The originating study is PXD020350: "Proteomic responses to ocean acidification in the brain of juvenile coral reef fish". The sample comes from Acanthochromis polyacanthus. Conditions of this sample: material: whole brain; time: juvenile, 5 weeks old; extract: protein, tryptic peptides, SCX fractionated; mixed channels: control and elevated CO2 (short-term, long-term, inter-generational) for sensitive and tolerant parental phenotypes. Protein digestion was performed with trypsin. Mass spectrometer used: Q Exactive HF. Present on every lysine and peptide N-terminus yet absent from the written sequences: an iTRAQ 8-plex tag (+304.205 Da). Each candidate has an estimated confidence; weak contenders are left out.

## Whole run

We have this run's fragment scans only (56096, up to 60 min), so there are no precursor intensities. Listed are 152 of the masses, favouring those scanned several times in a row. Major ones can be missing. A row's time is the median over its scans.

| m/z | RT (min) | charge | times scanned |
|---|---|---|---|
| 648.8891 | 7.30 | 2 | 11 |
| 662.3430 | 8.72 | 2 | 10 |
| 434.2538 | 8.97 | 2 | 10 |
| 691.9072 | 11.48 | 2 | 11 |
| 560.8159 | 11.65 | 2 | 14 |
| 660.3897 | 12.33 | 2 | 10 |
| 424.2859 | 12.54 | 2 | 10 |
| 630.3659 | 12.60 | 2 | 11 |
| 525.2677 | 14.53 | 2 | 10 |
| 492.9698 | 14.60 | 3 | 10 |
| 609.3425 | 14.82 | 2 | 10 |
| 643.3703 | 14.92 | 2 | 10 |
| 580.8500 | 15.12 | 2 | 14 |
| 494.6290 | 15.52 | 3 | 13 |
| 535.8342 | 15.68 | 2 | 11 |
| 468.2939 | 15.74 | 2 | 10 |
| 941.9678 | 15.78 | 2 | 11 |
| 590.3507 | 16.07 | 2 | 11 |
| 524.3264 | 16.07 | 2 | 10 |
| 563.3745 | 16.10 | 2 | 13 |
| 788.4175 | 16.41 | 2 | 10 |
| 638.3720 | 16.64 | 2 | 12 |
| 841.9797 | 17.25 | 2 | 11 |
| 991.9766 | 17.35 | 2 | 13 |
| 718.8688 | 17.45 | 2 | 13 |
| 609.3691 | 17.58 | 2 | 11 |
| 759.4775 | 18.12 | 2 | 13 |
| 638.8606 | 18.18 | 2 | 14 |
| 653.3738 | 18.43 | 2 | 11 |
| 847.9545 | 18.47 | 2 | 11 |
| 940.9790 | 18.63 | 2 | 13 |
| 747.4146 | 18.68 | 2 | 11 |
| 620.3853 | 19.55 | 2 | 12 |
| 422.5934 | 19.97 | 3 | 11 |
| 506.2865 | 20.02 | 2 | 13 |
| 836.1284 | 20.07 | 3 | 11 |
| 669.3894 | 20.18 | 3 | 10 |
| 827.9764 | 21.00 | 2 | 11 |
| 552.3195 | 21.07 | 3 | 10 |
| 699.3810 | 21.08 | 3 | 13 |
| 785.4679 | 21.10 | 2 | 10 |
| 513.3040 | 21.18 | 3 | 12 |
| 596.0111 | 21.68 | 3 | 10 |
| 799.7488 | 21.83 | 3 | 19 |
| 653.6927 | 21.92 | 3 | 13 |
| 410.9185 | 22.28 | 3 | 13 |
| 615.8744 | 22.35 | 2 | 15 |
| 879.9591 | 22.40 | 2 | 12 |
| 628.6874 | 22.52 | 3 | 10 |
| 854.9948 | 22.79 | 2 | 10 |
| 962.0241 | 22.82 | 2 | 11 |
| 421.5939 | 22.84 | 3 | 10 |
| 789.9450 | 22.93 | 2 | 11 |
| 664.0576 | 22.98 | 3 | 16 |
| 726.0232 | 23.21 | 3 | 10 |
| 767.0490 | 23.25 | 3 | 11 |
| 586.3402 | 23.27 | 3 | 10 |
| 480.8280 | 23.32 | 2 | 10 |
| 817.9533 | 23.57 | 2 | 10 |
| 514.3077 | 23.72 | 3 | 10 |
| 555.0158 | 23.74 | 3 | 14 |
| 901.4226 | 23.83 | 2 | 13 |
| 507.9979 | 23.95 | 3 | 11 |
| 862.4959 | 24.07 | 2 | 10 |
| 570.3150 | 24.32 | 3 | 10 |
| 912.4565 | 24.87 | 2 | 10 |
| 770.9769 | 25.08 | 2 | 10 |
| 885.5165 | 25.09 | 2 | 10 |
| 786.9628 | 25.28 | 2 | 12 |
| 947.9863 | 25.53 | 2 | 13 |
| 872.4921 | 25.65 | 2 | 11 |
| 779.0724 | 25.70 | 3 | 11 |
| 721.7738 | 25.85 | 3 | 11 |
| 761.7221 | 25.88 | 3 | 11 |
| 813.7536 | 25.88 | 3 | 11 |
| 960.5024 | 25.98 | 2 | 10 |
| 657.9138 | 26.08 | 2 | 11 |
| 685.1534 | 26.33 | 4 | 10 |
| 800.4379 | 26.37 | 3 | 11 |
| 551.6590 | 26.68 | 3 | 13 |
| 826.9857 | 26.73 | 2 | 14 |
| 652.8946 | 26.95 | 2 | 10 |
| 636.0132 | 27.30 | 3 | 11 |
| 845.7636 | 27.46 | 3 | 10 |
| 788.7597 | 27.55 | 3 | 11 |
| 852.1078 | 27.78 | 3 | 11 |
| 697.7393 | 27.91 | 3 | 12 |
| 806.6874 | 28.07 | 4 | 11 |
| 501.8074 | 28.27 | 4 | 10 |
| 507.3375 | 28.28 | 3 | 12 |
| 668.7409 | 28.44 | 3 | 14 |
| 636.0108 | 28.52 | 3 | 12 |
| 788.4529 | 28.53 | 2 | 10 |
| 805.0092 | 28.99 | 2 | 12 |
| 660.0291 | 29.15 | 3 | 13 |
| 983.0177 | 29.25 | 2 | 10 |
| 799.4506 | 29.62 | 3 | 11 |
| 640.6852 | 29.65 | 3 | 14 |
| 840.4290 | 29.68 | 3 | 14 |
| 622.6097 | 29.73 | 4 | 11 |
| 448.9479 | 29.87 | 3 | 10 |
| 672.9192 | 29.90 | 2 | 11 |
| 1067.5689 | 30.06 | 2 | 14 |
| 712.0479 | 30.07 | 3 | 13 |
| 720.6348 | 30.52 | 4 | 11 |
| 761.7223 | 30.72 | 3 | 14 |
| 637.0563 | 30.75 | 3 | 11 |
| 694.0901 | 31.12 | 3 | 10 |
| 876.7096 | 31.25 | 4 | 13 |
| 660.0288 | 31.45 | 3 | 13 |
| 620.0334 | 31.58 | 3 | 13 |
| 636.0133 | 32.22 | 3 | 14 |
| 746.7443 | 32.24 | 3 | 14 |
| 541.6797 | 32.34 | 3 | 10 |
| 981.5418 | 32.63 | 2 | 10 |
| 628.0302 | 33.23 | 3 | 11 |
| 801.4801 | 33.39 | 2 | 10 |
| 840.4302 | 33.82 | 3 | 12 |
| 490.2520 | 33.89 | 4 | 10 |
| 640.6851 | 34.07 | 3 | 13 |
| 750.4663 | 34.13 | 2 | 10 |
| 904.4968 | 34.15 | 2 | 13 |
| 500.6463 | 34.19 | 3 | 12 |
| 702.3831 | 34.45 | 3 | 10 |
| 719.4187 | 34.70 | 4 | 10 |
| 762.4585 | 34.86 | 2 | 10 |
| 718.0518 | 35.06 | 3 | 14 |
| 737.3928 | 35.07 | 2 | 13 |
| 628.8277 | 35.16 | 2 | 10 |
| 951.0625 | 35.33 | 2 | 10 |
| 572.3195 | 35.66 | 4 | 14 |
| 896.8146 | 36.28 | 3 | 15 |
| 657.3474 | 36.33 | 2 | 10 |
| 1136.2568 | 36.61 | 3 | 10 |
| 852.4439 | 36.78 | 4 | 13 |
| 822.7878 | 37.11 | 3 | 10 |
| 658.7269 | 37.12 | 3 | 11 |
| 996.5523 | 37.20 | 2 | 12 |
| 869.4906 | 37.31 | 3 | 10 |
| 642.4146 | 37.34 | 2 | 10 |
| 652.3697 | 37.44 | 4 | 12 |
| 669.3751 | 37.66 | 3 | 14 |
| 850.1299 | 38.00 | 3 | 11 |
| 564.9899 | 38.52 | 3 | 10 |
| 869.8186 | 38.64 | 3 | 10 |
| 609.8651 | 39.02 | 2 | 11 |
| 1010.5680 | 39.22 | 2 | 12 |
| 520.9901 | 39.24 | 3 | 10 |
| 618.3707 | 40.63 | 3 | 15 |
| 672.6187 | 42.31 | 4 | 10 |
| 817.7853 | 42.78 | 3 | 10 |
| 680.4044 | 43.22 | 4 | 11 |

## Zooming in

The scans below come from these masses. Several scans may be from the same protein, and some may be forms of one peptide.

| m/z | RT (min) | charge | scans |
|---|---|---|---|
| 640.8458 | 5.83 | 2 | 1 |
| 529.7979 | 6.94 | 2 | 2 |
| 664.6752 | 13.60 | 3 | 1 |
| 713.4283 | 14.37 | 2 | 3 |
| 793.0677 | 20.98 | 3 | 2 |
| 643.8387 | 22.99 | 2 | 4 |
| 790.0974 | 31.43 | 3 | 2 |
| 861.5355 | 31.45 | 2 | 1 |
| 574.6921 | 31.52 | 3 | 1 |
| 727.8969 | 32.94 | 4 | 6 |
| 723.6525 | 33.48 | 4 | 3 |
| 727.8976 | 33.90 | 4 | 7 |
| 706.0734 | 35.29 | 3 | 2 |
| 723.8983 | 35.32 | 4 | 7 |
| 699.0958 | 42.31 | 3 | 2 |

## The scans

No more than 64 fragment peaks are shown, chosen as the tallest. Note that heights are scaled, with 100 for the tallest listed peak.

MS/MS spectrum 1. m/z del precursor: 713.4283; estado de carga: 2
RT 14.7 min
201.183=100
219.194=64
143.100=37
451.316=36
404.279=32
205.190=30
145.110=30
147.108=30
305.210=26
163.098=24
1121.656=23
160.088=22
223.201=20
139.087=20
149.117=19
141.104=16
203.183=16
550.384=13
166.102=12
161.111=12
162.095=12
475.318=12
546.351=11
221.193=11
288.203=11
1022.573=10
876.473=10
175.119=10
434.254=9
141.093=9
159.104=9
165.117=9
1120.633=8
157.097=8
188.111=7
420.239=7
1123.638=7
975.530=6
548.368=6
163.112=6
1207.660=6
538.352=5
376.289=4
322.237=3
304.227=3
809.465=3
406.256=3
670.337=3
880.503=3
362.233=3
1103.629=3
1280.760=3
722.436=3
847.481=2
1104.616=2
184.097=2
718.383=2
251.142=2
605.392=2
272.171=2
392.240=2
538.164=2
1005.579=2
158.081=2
Putative peptide: VAAASGDVK [near certain, 99%]
Matched peaks: 305.210 [cleaved tag]; 376.289 [a1]; 404.279 [b1]; 451.316 [y1]; 475.318 [b2]; 546.351 [b3]; 550.384 [y2]; 722.436 [y4]; 809.465 [y5]; 876.473 [b7]; 880.503 [y6]; 975.530 [b8]; 1022.573 [y8]

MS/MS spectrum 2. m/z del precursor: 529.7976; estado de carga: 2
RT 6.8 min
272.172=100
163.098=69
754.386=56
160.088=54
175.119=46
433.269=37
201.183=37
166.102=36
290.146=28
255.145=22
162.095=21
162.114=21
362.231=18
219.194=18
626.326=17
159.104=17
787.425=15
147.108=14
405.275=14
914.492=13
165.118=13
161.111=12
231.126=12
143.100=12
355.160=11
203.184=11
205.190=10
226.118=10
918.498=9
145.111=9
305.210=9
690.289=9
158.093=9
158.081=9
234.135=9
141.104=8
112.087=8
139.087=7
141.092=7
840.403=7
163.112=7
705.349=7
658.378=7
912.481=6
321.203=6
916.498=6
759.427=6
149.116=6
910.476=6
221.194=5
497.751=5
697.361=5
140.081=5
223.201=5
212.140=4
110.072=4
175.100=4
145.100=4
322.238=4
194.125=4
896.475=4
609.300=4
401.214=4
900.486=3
Putative peptide: GAPQEPR [near certain, 99%]
Matched peaks: 112.087 [Imm-R-NH3]; 158.093 [y1-NH3]; 175.119 [y1]; 255.145 [y2-NH3]; 272.172 [y2]; 305.210 [cleaved tag]; 355.160 [int PQE]; 362.231 [b1]; 401.214 [y3]; 405.275 [a2]; 433.269 [b2]; 609.300 [y5-NH3]; 626.326 [y5]; 658.378 [b4]; 697.361 [y6]; 759.427 [a5]; 787.425 [b5]

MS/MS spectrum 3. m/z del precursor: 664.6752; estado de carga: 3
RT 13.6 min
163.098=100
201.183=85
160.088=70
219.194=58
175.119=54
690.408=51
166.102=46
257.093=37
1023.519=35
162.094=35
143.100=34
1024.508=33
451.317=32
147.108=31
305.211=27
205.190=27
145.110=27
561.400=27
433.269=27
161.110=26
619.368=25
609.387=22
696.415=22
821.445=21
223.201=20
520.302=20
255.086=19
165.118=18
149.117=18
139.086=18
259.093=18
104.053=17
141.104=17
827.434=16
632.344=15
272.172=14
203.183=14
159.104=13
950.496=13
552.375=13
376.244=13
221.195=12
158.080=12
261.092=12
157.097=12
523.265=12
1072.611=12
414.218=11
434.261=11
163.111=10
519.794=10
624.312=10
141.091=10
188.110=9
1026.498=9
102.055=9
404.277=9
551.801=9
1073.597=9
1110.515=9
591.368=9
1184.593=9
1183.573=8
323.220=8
Putative peptide: QSVAMESDGSSGTK [near certain, 99%]
Matched peaks: 102.055 [Imm-E]; 104.053 [Imm-M]; 305.211 [cleaved tag]; 433.269 [b1]; 451.317 [y1]; 520.302 [b2]; 591.368 [a3]; 609.387 [y3]; 619.368 [b3]; 690.408 [b4]; 696.415 [y4]; 821.445 [b5]; 950.496 [b6]; 1024.508 [y8-H2O]

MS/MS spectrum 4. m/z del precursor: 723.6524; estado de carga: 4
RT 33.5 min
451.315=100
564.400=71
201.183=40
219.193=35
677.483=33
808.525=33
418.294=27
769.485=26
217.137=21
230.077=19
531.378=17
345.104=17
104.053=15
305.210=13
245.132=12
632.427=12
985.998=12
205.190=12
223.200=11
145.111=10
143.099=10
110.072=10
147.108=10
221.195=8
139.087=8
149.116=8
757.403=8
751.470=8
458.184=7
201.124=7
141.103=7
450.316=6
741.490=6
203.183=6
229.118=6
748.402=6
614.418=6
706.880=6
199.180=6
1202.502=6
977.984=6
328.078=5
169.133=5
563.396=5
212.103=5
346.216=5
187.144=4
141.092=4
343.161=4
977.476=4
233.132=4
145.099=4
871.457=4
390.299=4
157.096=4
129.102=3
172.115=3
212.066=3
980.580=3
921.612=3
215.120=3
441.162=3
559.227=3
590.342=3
Putative peptide: IITHPNFNGNTLDNDIMLIK [near certain, 99%]
Matched peaks: 104.053 [Imm-M]; 110.072 [Imm-H]; 201.124 [int LD-CO]; 212.103 [int PN]; 217.137 [int IM-CO]; 229.118 [int LD]; 230.077 [int DN]; 245.132 [int IM]; 305.210 [cleaved tag]; 343.161 [int LDN]; 345.104 [int DND]; 390.299 [a1]; 418.294 [b1]; 451.315 [y1]; 458.184 [int LDND]; 531.378 [b2]; 564.400 [y2]; 614.418 [b3-H2O]; 632.427 [b3]; 677.483 [y3]; 706.880 [b10^2]; 741.490 [a4]; 748.402 [b11-H2O^2]; 751.470 [b4-H2O]; 757.403 [b11^2]; 769.485 [b4]; 808.525 [y4]; 871.457 [b13^2]; 921.612 [y5]; 977.476 [b15-NH3^2]; 977.984 [b15-NH3^2+i]; 980.580 [b6]; 985.998 [b15^2]

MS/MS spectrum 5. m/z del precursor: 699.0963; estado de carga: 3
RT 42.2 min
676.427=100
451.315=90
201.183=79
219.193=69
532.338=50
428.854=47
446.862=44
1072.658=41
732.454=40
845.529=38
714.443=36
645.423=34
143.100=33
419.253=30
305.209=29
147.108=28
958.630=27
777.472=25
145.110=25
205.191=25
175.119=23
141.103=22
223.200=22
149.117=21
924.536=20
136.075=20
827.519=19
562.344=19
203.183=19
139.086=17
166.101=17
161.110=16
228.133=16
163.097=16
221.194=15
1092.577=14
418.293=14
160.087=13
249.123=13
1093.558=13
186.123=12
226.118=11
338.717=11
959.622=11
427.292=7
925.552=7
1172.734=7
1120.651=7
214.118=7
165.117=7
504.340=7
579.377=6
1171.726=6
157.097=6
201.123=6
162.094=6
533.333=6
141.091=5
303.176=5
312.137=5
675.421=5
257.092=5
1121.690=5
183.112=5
Putative peptide: NIISLLNVFTPQK [near certain, 99%]
Matched peaks: 183.112 [int IS-H2O]; 186.123 [int NV-CO]; 201.123 [int IS]; 214.118 [int NV]; 226.118 [int PQ]; 228.133 [int LN]; 249.123 [int FT]; 305.209 [cleaved tag]; 338.717 [y3^2]; 419.253 [b1]; 427.292 [int IISL]; 451.315 [y1]; 504.340 [a2]; 532.338 [b2]; 562.344 [y2-NH3]; 579.377 [y2]; 645.423 [b3]; 676.427 [y3]; 714.443 [b4-H2O]; 732.454 [b4]; 777.472 [y4]; 827.519 [b5-H2O]; 845.529 [b5]; 924.536 [y5]; 958.630 [b6]; 1072.658 [b7]; 1171.726 [b8]; 1172.734 [b8+i]

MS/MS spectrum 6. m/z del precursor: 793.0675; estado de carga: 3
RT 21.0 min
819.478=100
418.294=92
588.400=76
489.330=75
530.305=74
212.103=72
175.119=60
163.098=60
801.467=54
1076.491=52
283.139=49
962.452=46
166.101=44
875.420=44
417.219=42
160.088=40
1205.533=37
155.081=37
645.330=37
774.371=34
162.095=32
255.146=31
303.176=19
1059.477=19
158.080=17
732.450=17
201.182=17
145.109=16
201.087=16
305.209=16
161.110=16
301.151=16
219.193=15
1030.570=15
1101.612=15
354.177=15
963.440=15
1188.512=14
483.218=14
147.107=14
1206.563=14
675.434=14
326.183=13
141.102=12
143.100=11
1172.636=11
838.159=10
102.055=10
Putative peptide: LAVSGSPGGAAENSTEDLNQR [near certain, 99%]
Matched peaks: 102.055 [Imm-E]; 155.081 [int PG]; 175.119 [y1]; 201.087 [int AE]; 212.103 [int PGG]; 283.139 [int PGGA]; 303.176 [y2]; 305.209 [cleaved tag]; 354.177 [int PGGAA]; 417.219 [y3]; 418.294 [b1]; 483.218 [int PGGAAE]; 489.330 [b2]; 530.305 [y4]; 588.400 [b3]; 645.330 [y5]; 675.434 [b4]; 732.450 [b5]; 774.371 [y6]; 801.467 [b6-H2O]; 819.478 [b6]; 875.420 [y7]; 962.452 [y8]; 1030.570 [b9]; 1059.477 [y9-NH3]; 1076.491 [y9]; 1101.612 [b10]; 1172.636 [b11]; 1188.512 [y10-NH3]; 1205.533 [y10]

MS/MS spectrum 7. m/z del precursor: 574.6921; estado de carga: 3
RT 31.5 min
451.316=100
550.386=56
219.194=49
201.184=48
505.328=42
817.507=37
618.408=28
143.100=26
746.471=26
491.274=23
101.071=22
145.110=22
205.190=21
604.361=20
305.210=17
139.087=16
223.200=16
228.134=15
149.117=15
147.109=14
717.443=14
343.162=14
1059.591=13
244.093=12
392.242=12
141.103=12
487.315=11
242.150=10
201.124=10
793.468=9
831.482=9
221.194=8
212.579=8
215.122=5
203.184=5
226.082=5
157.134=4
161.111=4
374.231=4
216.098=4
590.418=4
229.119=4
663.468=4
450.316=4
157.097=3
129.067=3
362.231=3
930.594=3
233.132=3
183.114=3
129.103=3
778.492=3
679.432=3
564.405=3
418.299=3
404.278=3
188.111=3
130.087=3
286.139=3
Putative peptide: GELIGGLDIVK [near certain, 99%]
Matched peaks: 228.134 [int IGG]; 286.139 [int GLD]; 305.210 [cleaved tag]; 343.162 [int GGLD]; 362.231 [b1]; 451.316 [y1]; 491.274 [b2]; 550.386 [y2]; 604.361 [b3]; 663.468 [y3]; 717.443 [b4]; 778.492 [y4]; 831.482 [b6]; 930.594 [y6-H2O]; 1059.591 [b8]

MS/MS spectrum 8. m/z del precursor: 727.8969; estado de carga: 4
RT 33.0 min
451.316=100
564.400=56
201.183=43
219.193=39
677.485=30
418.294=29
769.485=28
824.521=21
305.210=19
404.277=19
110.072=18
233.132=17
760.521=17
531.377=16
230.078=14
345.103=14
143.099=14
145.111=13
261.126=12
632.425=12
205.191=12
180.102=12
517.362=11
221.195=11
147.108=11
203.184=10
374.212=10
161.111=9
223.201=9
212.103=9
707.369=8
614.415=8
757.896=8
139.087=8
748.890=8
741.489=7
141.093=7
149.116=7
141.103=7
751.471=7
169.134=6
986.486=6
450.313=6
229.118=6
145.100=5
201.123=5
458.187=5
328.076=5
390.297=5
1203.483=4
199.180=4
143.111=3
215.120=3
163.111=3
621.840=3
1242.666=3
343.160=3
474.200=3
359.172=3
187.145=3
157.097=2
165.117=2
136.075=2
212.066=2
Relative to scan 4, the neutral mass is about 16.98 Da heavier. Recurring here: scan 4's b1, b2, b3, b4, y1, y2 and y3.
Putative peptide: IITHPNFN(+0.98)GNTLDNDIM(+15.99)LIK [very likely, 85%]; alternatively IITHPN(+0.98)FNGNTLDNDIM(+15.99)LIK [long shot, 10%]
Matched peaks, assuming the first: 110.072 [Imm-H]; 201.123 [int LD-CO]; 212.103 [int PN]; 229.118 [int LD]; 230.078 [int DN]; 233.132 [int IM(+15.99)-CO]; 261.126 [int IM(+15.99)]; 305.210 [cleaved tag]; 343.160 [int LDN]; 345.103 [int DND]; 359.172 [int PNF]; 374.212 [int IM(+15.99)L]; 390.297 [a1]; 418.294 [b1]; 451.316 [y1]; 458.187 [int LDND]; 474.200 [int PNFN(+0.98)]; 531.377 [b2]; 564.400 [y2]; 614.415 [b3-H2O]; 621.840 [b8^2]; 632.425 [b3]; 677.485 [y3]; 707.369 [b10^2]; 741.489 [a4]; 748.890 [b11-H2O^2]; 751.471 [b4-H2O]; 757.896 [b11^2]; 760.521 [y4-CH4SO]; 769.485 [b4]; 824.521 [y4]; 986.486 [b15^2]; 1242.666 [b8]

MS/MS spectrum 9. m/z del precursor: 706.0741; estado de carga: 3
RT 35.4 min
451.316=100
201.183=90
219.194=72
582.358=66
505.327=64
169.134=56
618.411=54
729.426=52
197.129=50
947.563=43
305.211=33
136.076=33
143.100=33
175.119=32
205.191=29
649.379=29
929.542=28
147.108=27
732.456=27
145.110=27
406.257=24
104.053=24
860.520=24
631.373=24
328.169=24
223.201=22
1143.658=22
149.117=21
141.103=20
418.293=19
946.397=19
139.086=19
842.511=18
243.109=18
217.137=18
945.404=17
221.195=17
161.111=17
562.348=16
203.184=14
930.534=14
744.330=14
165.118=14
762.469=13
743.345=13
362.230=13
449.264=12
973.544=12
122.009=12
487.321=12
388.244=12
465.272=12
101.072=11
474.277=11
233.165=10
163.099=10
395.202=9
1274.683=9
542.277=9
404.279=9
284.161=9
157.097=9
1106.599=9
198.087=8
Putative peptide: TVINQSPVMLFMK [near certain, 99%]
Matched peaks: 101.072 [Imm-Q]; 104.053 [Imm-M]; 284.161 [int SPV]; 305.211 [cleaved tag]; 328.169 [int PVM]; 406.257 [b1]; 451.316 [y1]; 487.321 [b2-H2O]; 505.327 [b2]; 582.358 [y2]; 618.411 [b3]; 729.426 [y3]; 732.456 [b4]; 842.511 [y4]; 860.520 [b5]; 929.542 [b6-H2O]; 973.544 [y5]; 1143.658 [b8]; 1274.683 [b9]

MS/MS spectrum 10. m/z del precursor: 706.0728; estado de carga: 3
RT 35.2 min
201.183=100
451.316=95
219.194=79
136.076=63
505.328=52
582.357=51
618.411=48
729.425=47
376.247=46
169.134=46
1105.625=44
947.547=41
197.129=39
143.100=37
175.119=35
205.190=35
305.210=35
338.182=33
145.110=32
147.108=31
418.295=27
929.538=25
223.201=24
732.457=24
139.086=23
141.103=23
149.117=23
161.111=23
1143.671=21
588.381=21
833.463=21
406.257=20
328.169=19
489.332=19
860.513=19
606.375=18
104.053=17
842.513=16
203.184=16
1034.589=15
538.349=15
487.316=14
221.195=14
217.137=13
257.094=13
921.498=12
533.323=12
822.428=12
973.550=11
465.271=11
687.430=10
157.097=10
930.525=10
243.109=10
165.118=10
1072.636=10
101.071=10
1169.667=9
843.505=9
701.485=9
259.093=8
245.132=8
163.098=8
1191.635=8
The same precursor as scan 9 and at about the same time. The peaks in common include that scan's b4, b5, b8, y1, y2, y3, y4 and y5.
Putative peptide: TVINQSPVMLFMK [near certain, 99%]
Matched peaks: 101.071 [Imm-Q]; 104.053 [Imm-M]; 305.210 [cleaved tag]; 328.169 [int PVM]; 406.257 [b1]; 451.316 [y1]; 487.316 [b2-H2O]; 505.328 [b2]; 582.357 [y2]; 618.411 [b3]; 729.425 [y3]; 732.457 [b4]; 842.513 [y4]; 860.513 [b5]; 929.538 [b6-H2O]; 930.525 [b6-NH3]; 947.547 [b6]; 973.550 [y5]; 1072.636 [y6]; 1143.671 [b8]; 1169.667 [y7]

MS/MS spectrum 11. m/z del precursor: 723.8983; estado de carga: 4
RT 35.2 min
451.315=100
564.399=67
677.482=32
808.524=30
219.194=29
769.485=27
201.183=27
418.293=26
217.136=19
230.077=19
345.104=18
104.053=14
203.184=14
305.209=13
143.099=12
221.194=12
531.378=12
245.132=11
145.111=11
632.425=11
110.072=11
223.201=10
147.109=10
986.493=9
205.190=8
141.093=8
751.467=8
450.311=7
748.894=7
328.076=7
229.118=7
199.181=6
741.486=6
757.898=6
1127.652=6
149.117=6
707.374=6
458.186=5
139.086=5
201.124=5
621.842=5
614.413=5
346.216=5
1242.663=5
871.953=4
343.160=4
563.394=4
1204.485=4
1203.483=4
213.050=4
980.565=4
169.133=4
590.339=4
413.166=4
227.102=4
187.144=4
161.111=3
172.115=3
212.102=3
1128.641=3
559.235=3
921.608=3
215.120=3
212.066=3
Relative to scan 4, the neutral mass is about 0.98 Da heavier. Recurring here: scan 4's b3, b4, b6, y1, y2, y3, y4 and y5. Shifted by that mass, divided by the ion's charge: that scan's b10^2 to 707.374, b11^2 to 757.898, b13^2 to 871.953, b15^2 to 986.493.
Putative peptide: IITHPNFN(+0.98)GNTLDNDIMLIK [very likely, 95%]
Matched peaks: 104.053 [Imm-M]; 110.072 [Imm-H]; 201.124 [int LD-CO]; 212.102 [int PN]; 217.136 [int IM-CO]; 229.118 [int LD]; 230.077 [int DN]; 245.132 [int IM]; 305.209 [cleaved tag]; 343.160 [int LDN]; 345.104 [int DND]; 418.293 [b1]; 451.315 [y1]; 458.186 [int LDND]; 531.378 [b2]; 564.399 [y2]; 614.413 [b3-H2O]; 621.842 [b8^2]; 632.425 [b3]; 677.482 [y3]; 707.374 [b10^2]; 741.486 [a4]; 748.894 [b11-H2O^2]; 751.467 [b4-H2O]; 757.898 [b11^2]; 769.485 [b4]; 808.524 [y4]; 871.953 [b13^2]; 921.608 [y5]; 980.565 [b6]; 986.493 [b15^2]; 1127.652 [b7]; 1242.663 [b8]

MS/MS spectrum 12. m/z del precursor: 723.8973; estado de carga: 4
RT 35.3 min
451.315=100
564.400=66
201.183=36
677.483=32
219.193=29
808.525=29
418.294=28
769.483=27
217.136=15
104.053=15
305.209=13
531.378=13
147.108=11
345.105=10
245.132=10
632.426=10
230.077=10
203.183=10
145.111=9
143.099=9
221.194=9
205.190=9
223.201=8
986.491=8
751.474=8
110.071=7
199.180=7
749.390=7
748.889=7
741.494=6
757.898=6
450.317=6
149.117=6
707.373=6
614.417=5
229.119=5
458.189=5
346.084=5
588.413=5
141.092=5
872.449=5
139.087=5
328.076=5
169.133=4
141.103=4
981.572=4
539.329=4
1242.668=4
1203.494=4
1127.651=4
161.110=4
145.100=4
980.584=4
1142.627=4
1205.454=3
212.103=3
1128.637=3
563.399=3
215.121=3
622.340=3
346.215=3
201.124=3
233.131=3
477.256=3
Same precursor as scan 11 and at about the same time. Recurring here: that scan's b8, b10^2, b11^2, b15^2, y1, y2, y3 and y4.
Putative peptide: IITHPNFN(+0.98)GNTLDNDIMLIK [likely, 80%]; alternatively IITHPN(+0.98)FNGNTLDNDIMLIK [long shot, 15%]
Matched peaks, assuming the first: 104.053 [Imm-M]; 110.071 [Imm-H]; 201.124 [int LD-CO]; 212.103 [int PN]; 217.136 [int IM-CO]; 229.119 [int LD]; 230.077 [int DN]; 245.132 [int IM]; 305.209 [cleaved tag]; 345.105 [int DND]; 418.294 [b1]; 451.315 [y1]; 458.189 [int LDND]; 531.378 [b2]; 564.400 [y2]; 614.417 [b3-H2O]; 632.426 [b3]; 677.483 [y3]; 707.373 [b10^2]; 741.494 [a4]; 748.889 [b11-H2O^2]; 749.390 [b11-NH3^2]; 751.474 [b4-H2O]; 757.898 [b11^2]; 769.483 [b4]; 808.525 [y4]; 980.584 [b6]; 986.491 [b15^2]; 1127.651 [b7]; 1242.668 [b8]

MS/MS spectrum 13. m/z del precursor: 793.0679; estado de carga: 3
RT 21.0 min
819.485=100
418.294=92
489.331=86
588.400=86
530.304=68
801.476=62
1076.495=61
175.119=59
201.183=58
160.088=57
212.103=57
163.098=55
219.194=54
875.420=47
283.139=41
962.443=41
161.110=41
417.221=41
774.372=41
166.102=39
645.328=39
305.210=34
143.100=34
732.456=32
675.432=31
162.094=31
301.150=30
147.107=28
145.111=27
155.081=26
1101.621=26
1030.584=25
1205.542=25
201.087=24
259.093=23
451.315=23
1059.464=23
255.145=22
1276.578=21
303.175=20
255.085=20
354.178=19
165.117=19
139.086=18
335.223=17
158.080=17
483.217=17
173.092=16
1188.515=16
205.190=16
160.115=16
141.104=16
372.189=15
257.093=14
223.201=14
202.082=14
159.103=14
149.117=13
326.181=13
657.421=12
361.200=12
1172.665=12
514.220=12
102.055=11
Same precursor as scan 6 and at about the same time. The peaks in common include that scan's y3, y4, y5, y6, y7, y8, y9 and y10.
Putative peptide: LAVSGSPGGAAENSTEDLNQR [near certain, 99%]
Matched peaks: 102.055 [Imm-E]; 155.081 [int PG]; 173.092 [int AE-CO]; 175.119 [y1]; 201.087 [int AE]; 202.082 [int NS]; 212.103 [int PGG]; 283.139 [int PGGA]; 303.175 [y2]; 305.210 [cleaved tag]; 354.178 [int PGGAA]; 417.221 [y3]; 418.294 [b1]; 483.217 [int PGGAAE]; 489.331 [b2]; 530.304 [y4]; 588.400 [b3]; 645.328 [y5]; 657.421 [b4-H2O]; 675.432 [b4]; 732.456 [b5]; 774.372 [y6]; 801.476 [b6-H2O]; 819.485 [b6]; 875.420 [y7]; 962.443 [y8]; 1030.584 [b9]; 1059.464 [y9-NH3]; 1076.495 [y9]; 1101.621 [b10]; 1172.665 [b11]; 1188.515 [y10-NH3]; 1205.542 [y10]; 1276.578 [y11]

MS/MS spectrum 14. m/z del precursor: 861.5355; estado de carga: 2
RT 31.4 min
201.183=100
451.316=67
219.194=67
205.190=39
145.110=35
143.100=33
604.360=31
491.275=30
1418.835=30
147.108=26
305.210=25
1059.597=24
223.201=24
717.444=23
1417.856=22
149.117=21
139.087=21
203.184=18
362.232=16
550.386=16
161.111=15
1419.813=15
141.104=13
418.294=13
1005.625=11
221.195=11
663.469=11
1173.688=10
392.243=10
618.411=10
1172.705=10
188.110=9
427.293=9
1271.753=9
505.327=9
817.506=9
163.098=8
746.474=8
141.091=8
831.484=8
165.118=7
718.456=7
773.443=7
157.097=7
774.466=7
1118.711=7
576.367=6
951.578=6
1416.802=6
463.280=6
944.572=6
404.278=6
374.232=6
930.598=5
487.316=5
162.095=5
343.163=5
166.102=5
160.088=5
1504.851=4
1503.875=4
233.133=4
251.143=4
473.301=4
Same neutral mass as scan 7, at another charge and at about the same time. Shared peaks include that scan's b2, b3, b4, b6, b8, y1, y2 and y3.
Putative peptide: GELIGGLDIVK [near certain, 99%]
Matched peaks: 305.210 [cleaved tag]; 343.163 [int GGLD]; 362.232 [b1]; 451.316 [y1]; 463.280 [a2]; 491.275 [b2]; 550.386 [y2]; 576.367 [a3]; 604.360 [b3]; 663.469 [y3]; 717.444 [b4]; 746.474 [a5]; 774.466 [b5]; 831.484 [b6]; 930.598 [y6-H2O]; 944.572 [b7]; 1005.625 [y7]; 1059.597 [b8]; 1118.711 [y8]; 1271.753 [b10]

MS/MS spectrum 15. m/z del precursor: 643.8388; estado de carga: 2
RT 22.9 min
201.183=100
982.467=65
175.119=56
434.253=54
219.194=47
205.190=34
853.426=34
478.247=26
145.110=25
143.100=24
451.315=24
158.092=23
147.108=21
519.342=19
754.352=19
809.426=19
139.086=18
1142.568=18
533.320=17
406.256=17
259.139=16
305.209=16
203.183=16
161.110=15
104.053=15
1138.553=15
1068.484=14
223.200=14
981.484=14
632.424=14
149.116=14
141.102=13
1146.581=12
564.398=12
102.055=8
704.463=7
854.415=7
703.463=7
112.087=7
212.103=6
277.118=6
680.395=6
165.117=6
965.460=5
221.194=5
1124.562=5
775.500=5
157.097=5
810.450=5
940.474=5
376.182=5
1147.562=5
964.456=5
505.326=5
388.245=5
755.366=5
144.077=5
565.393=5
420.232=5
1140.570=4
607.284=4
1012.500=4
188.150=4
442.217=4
Putative peptide: EVFEMATR [near certain, 99%]
Matched peaks: 102.055 [Imm-E]; 104.053 [Imm-M]; 112.087 [Imm-R-NH3]; 158.092 [y1-NH3]; 175.119 [y1]; 259.139 [y2-NH3]; 305.209 [cleaved tag]; 406.256 [a1]; 434.253 [b1]; 478.247 [y4]; 505.326 [a2]; 533.320 [b2]; 607.284 [y5]; 680.395 [b3]; 754.352 [y6]; 809.426 [b4]; 853.426 [y7]; 940.474 [b5]

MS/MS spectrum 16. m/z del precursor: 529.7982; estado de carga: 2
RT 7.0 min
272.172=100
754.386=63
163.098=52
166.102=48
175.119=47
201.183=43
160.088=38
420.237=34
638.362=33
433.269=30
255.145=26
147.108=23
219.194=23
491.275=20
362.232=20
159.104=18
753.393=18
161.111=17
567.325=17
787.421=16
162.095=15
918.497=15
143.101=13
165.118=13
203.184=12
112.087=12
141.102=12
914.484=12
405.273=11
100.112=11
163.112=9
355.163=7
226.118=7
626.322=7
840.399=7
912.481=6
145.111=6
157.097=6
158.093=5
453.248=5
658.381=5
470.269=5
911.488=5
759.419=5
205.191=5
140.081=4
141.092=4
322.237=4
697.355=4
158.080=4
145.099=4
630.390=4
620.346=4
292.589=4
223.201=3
Same precursor as scan 2 and at about the same time. Recurring here: scan 2's b1, b2, b4, b5, y1, y2, y5 and y6.
Putative peptide: GAPQEPR [near certain, 98%]
Matched peaks: 112.087 [Imm-R-NH3]; 158.093 [y1-NH3]; 175.119 [y1]; 255.145 [y2-NH3]; 272.172 [y2]; 362.232 [b1]; 405.273 [a2]; 433.269 [b2]; 626.322 [y5]; 658.381 [b4]; 697.355 [y6]; 787.421 [b5]

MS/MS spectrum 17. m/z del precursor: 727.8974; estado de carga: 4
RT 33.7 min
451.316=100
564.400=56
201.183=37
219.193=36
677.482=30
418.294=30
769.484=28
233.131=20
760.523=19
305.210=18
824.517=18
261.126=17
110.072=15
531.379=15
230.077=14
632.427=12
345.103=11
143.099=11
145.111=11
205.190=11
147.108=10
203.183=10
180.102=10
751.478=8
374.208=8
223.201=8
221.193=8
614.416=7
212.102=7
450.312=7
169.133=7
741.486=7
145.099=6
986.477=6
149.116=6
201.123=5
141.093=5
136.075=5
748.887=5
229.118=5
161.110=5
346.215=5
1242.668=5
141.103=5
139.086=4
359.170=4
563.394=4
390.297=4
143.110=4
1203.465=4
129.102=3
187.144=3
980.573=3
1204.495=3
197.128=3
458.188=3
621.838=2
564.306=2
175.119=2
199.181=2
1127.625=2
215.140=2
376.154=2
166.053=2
The same precursor as scan 8. The peaks in common include scan 8's b4, b8, b8^2, b15^2, y1, y2, y3 and y4.
Putative peptide: IITHPNFN(+0.98)GNTLDNDIM(+15.99)LIK [very likely, 95%]
Matched peaks: 110.072 [Imm-H]; 187.144 [int IT-CO]; 197.128 [int IT-H2O]; 201.123 [int LD-CO]; 212.102 [int PN]; 215.140 [int IT]; 229.118 [int LD]; 230.077 [int DN]; 233.131 [int IM(+15.99)-CO]; 261.126 [int IM(+15.99)]; 305.210 [cleaved tag]; 345.103 [int DND]; 359.170 [int PNF]; 374.208 [int IM(+15.99)L]; 376.154 [int DIM(+15.99)]; 390.297 [a1]; 418.294 [b1]; 451.316 [y1]; 458.188 [int LDND]; 531.379 [b2]; 564.400 [y2]; 614.416 [b3-H2O]; 621.838 [b8^2]; 632.427 [b3]; 677.482 [y3]; 741.486 [a4]; 748.887 [b11-H2O^2]; 751.478 [b4-H2O]; 760.523 [y4-CH4SO]; 769.484 [b4]; 824.517 [y4]; 980.573 [b6]; 986.477 [b15^2]; 1242.668 [b8]

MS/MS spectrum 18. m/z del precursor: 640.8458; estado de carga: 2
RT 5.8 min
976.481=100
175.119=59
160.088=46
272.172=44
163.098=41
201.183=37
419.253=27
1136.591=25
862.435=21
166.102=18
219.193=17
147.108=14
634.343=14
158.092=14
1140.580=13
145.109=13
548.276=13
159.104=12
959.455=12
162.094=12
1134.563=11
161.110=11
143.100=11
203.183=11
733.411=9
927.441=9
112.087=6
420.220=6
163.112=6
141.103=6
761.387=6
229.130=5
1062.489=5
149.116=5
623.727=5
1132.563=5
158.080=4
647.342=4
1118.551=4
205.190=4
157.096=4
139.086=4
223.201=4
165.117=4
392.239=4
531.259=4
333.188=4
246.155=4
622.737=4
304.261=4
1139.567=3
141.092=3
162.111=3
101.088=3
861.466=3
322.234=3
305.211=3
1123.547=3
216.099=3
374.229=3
Putative peptide: NTNVQSSAR [near certain, 99%]
Matched peaks: 112.087 [Imm-R-NH3]; 158.092 [y1-NH3]; 175.119 [y1]; 229.130 [y2-NH3]; 246.155 [y2]; 305.211 [cleaved tag]; 333.188 [y3]; 419.253 [b1]; 420.220 [y4]; 548.276 [y5]; 634.343 [b3]; 647.342 [y6]; 733.411 [b4]; 761.387 [y7]; 861.466 [b5]; 862.435 [y8]

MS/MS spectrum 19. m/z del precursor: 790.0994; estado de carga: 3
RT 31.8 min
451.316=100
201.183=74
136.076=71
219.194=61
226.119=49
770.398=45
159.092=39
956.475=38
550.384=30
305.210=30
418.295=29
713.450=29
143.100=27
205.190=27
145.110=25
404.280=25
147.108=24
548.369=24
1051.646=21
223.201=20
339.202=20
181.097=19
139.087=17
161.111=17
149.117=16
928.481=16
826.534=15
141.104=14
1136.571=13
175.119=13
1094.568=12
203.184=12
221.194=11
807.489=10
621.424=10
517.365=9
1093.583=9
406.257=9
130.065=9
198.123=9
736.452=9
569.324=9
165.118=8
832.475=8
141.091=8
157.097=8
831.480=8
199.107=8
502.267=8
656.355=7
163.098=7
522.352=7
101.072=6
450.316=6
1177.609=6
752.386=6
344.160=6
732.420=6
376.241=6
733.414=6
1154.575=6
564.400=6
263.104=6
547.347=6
Putative peptide: TYSNWPTYPQLYVK [near certain, 99%]
Matched peaks: 101.072 [Imm-Q]; 136.076 [Imm-Y]; 159.092 [Imm-W]; 305.210 [cleaved tag]; 339.202 [int PQL]; 406.257 [b1]; 451.316 [y1]; 502.267 [int YPQL]; 550.384 [y2]; 569.324 [b2]; 656.355 [b3]; 713.450 [y3]; 752.386 [b4-H2O]; 770.398 [b4]; 826.534 [y4]; 928.481 [a5]; 956.475 [b5]; 1051.646 [y6]; 1136.571 [b7-H2O]; 1154.575 [b7]

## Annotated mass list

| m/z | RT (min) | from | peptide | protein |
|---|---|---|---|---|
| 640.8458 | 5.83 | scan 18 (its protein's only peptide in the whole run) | NTNVQSSAR | E3 UFM1-protein ligase 1 (A0A3Q1GIC0) (rests on one peptide) |
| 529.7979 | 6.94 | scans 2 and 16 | GAPQEPR | Glutaredoxin 3 (A0A3Q1FIE8) |
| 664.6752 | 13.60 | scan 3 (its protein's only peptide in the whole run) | QSVAMESDGSSGTK | Phosphatidylcholine transfer protein (A0A3Q1FNX9) (rests on one peptide) |
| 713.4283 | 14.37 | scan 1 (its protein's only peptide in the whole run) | VAAASGDVK | Small ribosomal subunit protein mS27 (A0A3Q1HK30) (rests on one peptide) |
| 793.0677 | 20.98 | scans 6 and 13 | LAVSGSPGGAAENSTEDLNQR | Glutaredoxin 3 (A0A3Q1FIE8) |
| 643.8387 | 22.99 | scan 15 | EVFEMATR | Ras homolog gene family, member Ac (A0A3Q1FDX8) |
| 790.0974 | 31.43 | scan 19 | TYSNWPTYPQLYVK | Glutaredoxin 3 (A0A3Q1FIE8) |
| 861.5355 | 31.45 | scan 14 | GELIGGLDIVK | Glutaredoxin 3 (A0A3Q1FIE8) |
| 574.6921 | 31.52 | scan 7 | GELIGGLDIVK | Glutaredoxin 3 (A0A3Q1FIE8) |
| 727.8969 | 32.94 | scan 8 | IITHPNFN(+0.98)GNTLDNDIM(+15.99)LIK (site uncertain) | Trypsin (P00761) of Sus scrofa, a contaminant |
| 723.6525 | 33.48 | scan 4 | IITHPNFNGNTLDNDIMLIK | Trypsin (P00761) of Sus scrofa, a contaminant |
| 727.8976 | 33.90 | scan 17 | IITHPNFN(+0.98)GNTLDNDIM(+15.99)LIK | Trypsin (P00761) of Sus scrofa, a contaminant |
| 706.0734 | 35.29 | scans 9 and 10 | TVINQSPVMLFMK | Glutaredoxin 3 (A0A3Q1FIE8) |
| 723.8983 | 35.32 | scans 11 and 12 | IITHPNFN(+0.98)GNTLDNDIMLIK | Trypsin (P00761) of Sus scrofa, a contaminant |
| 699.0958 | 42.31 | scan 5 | NIISLLNVFTPQK | Stress-activated protein kinase JNK (A0A3Q1H2P6) |

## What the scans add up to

- Scans 2, 6, 7, 9, 10, 13, 14, 16 and 19: 5 peptides of Glutaredoxin 3 (A0A3Q1FIE8). These scans cover residues 106-126, 142-148, 231-243 and 285-309 of its 344 residues.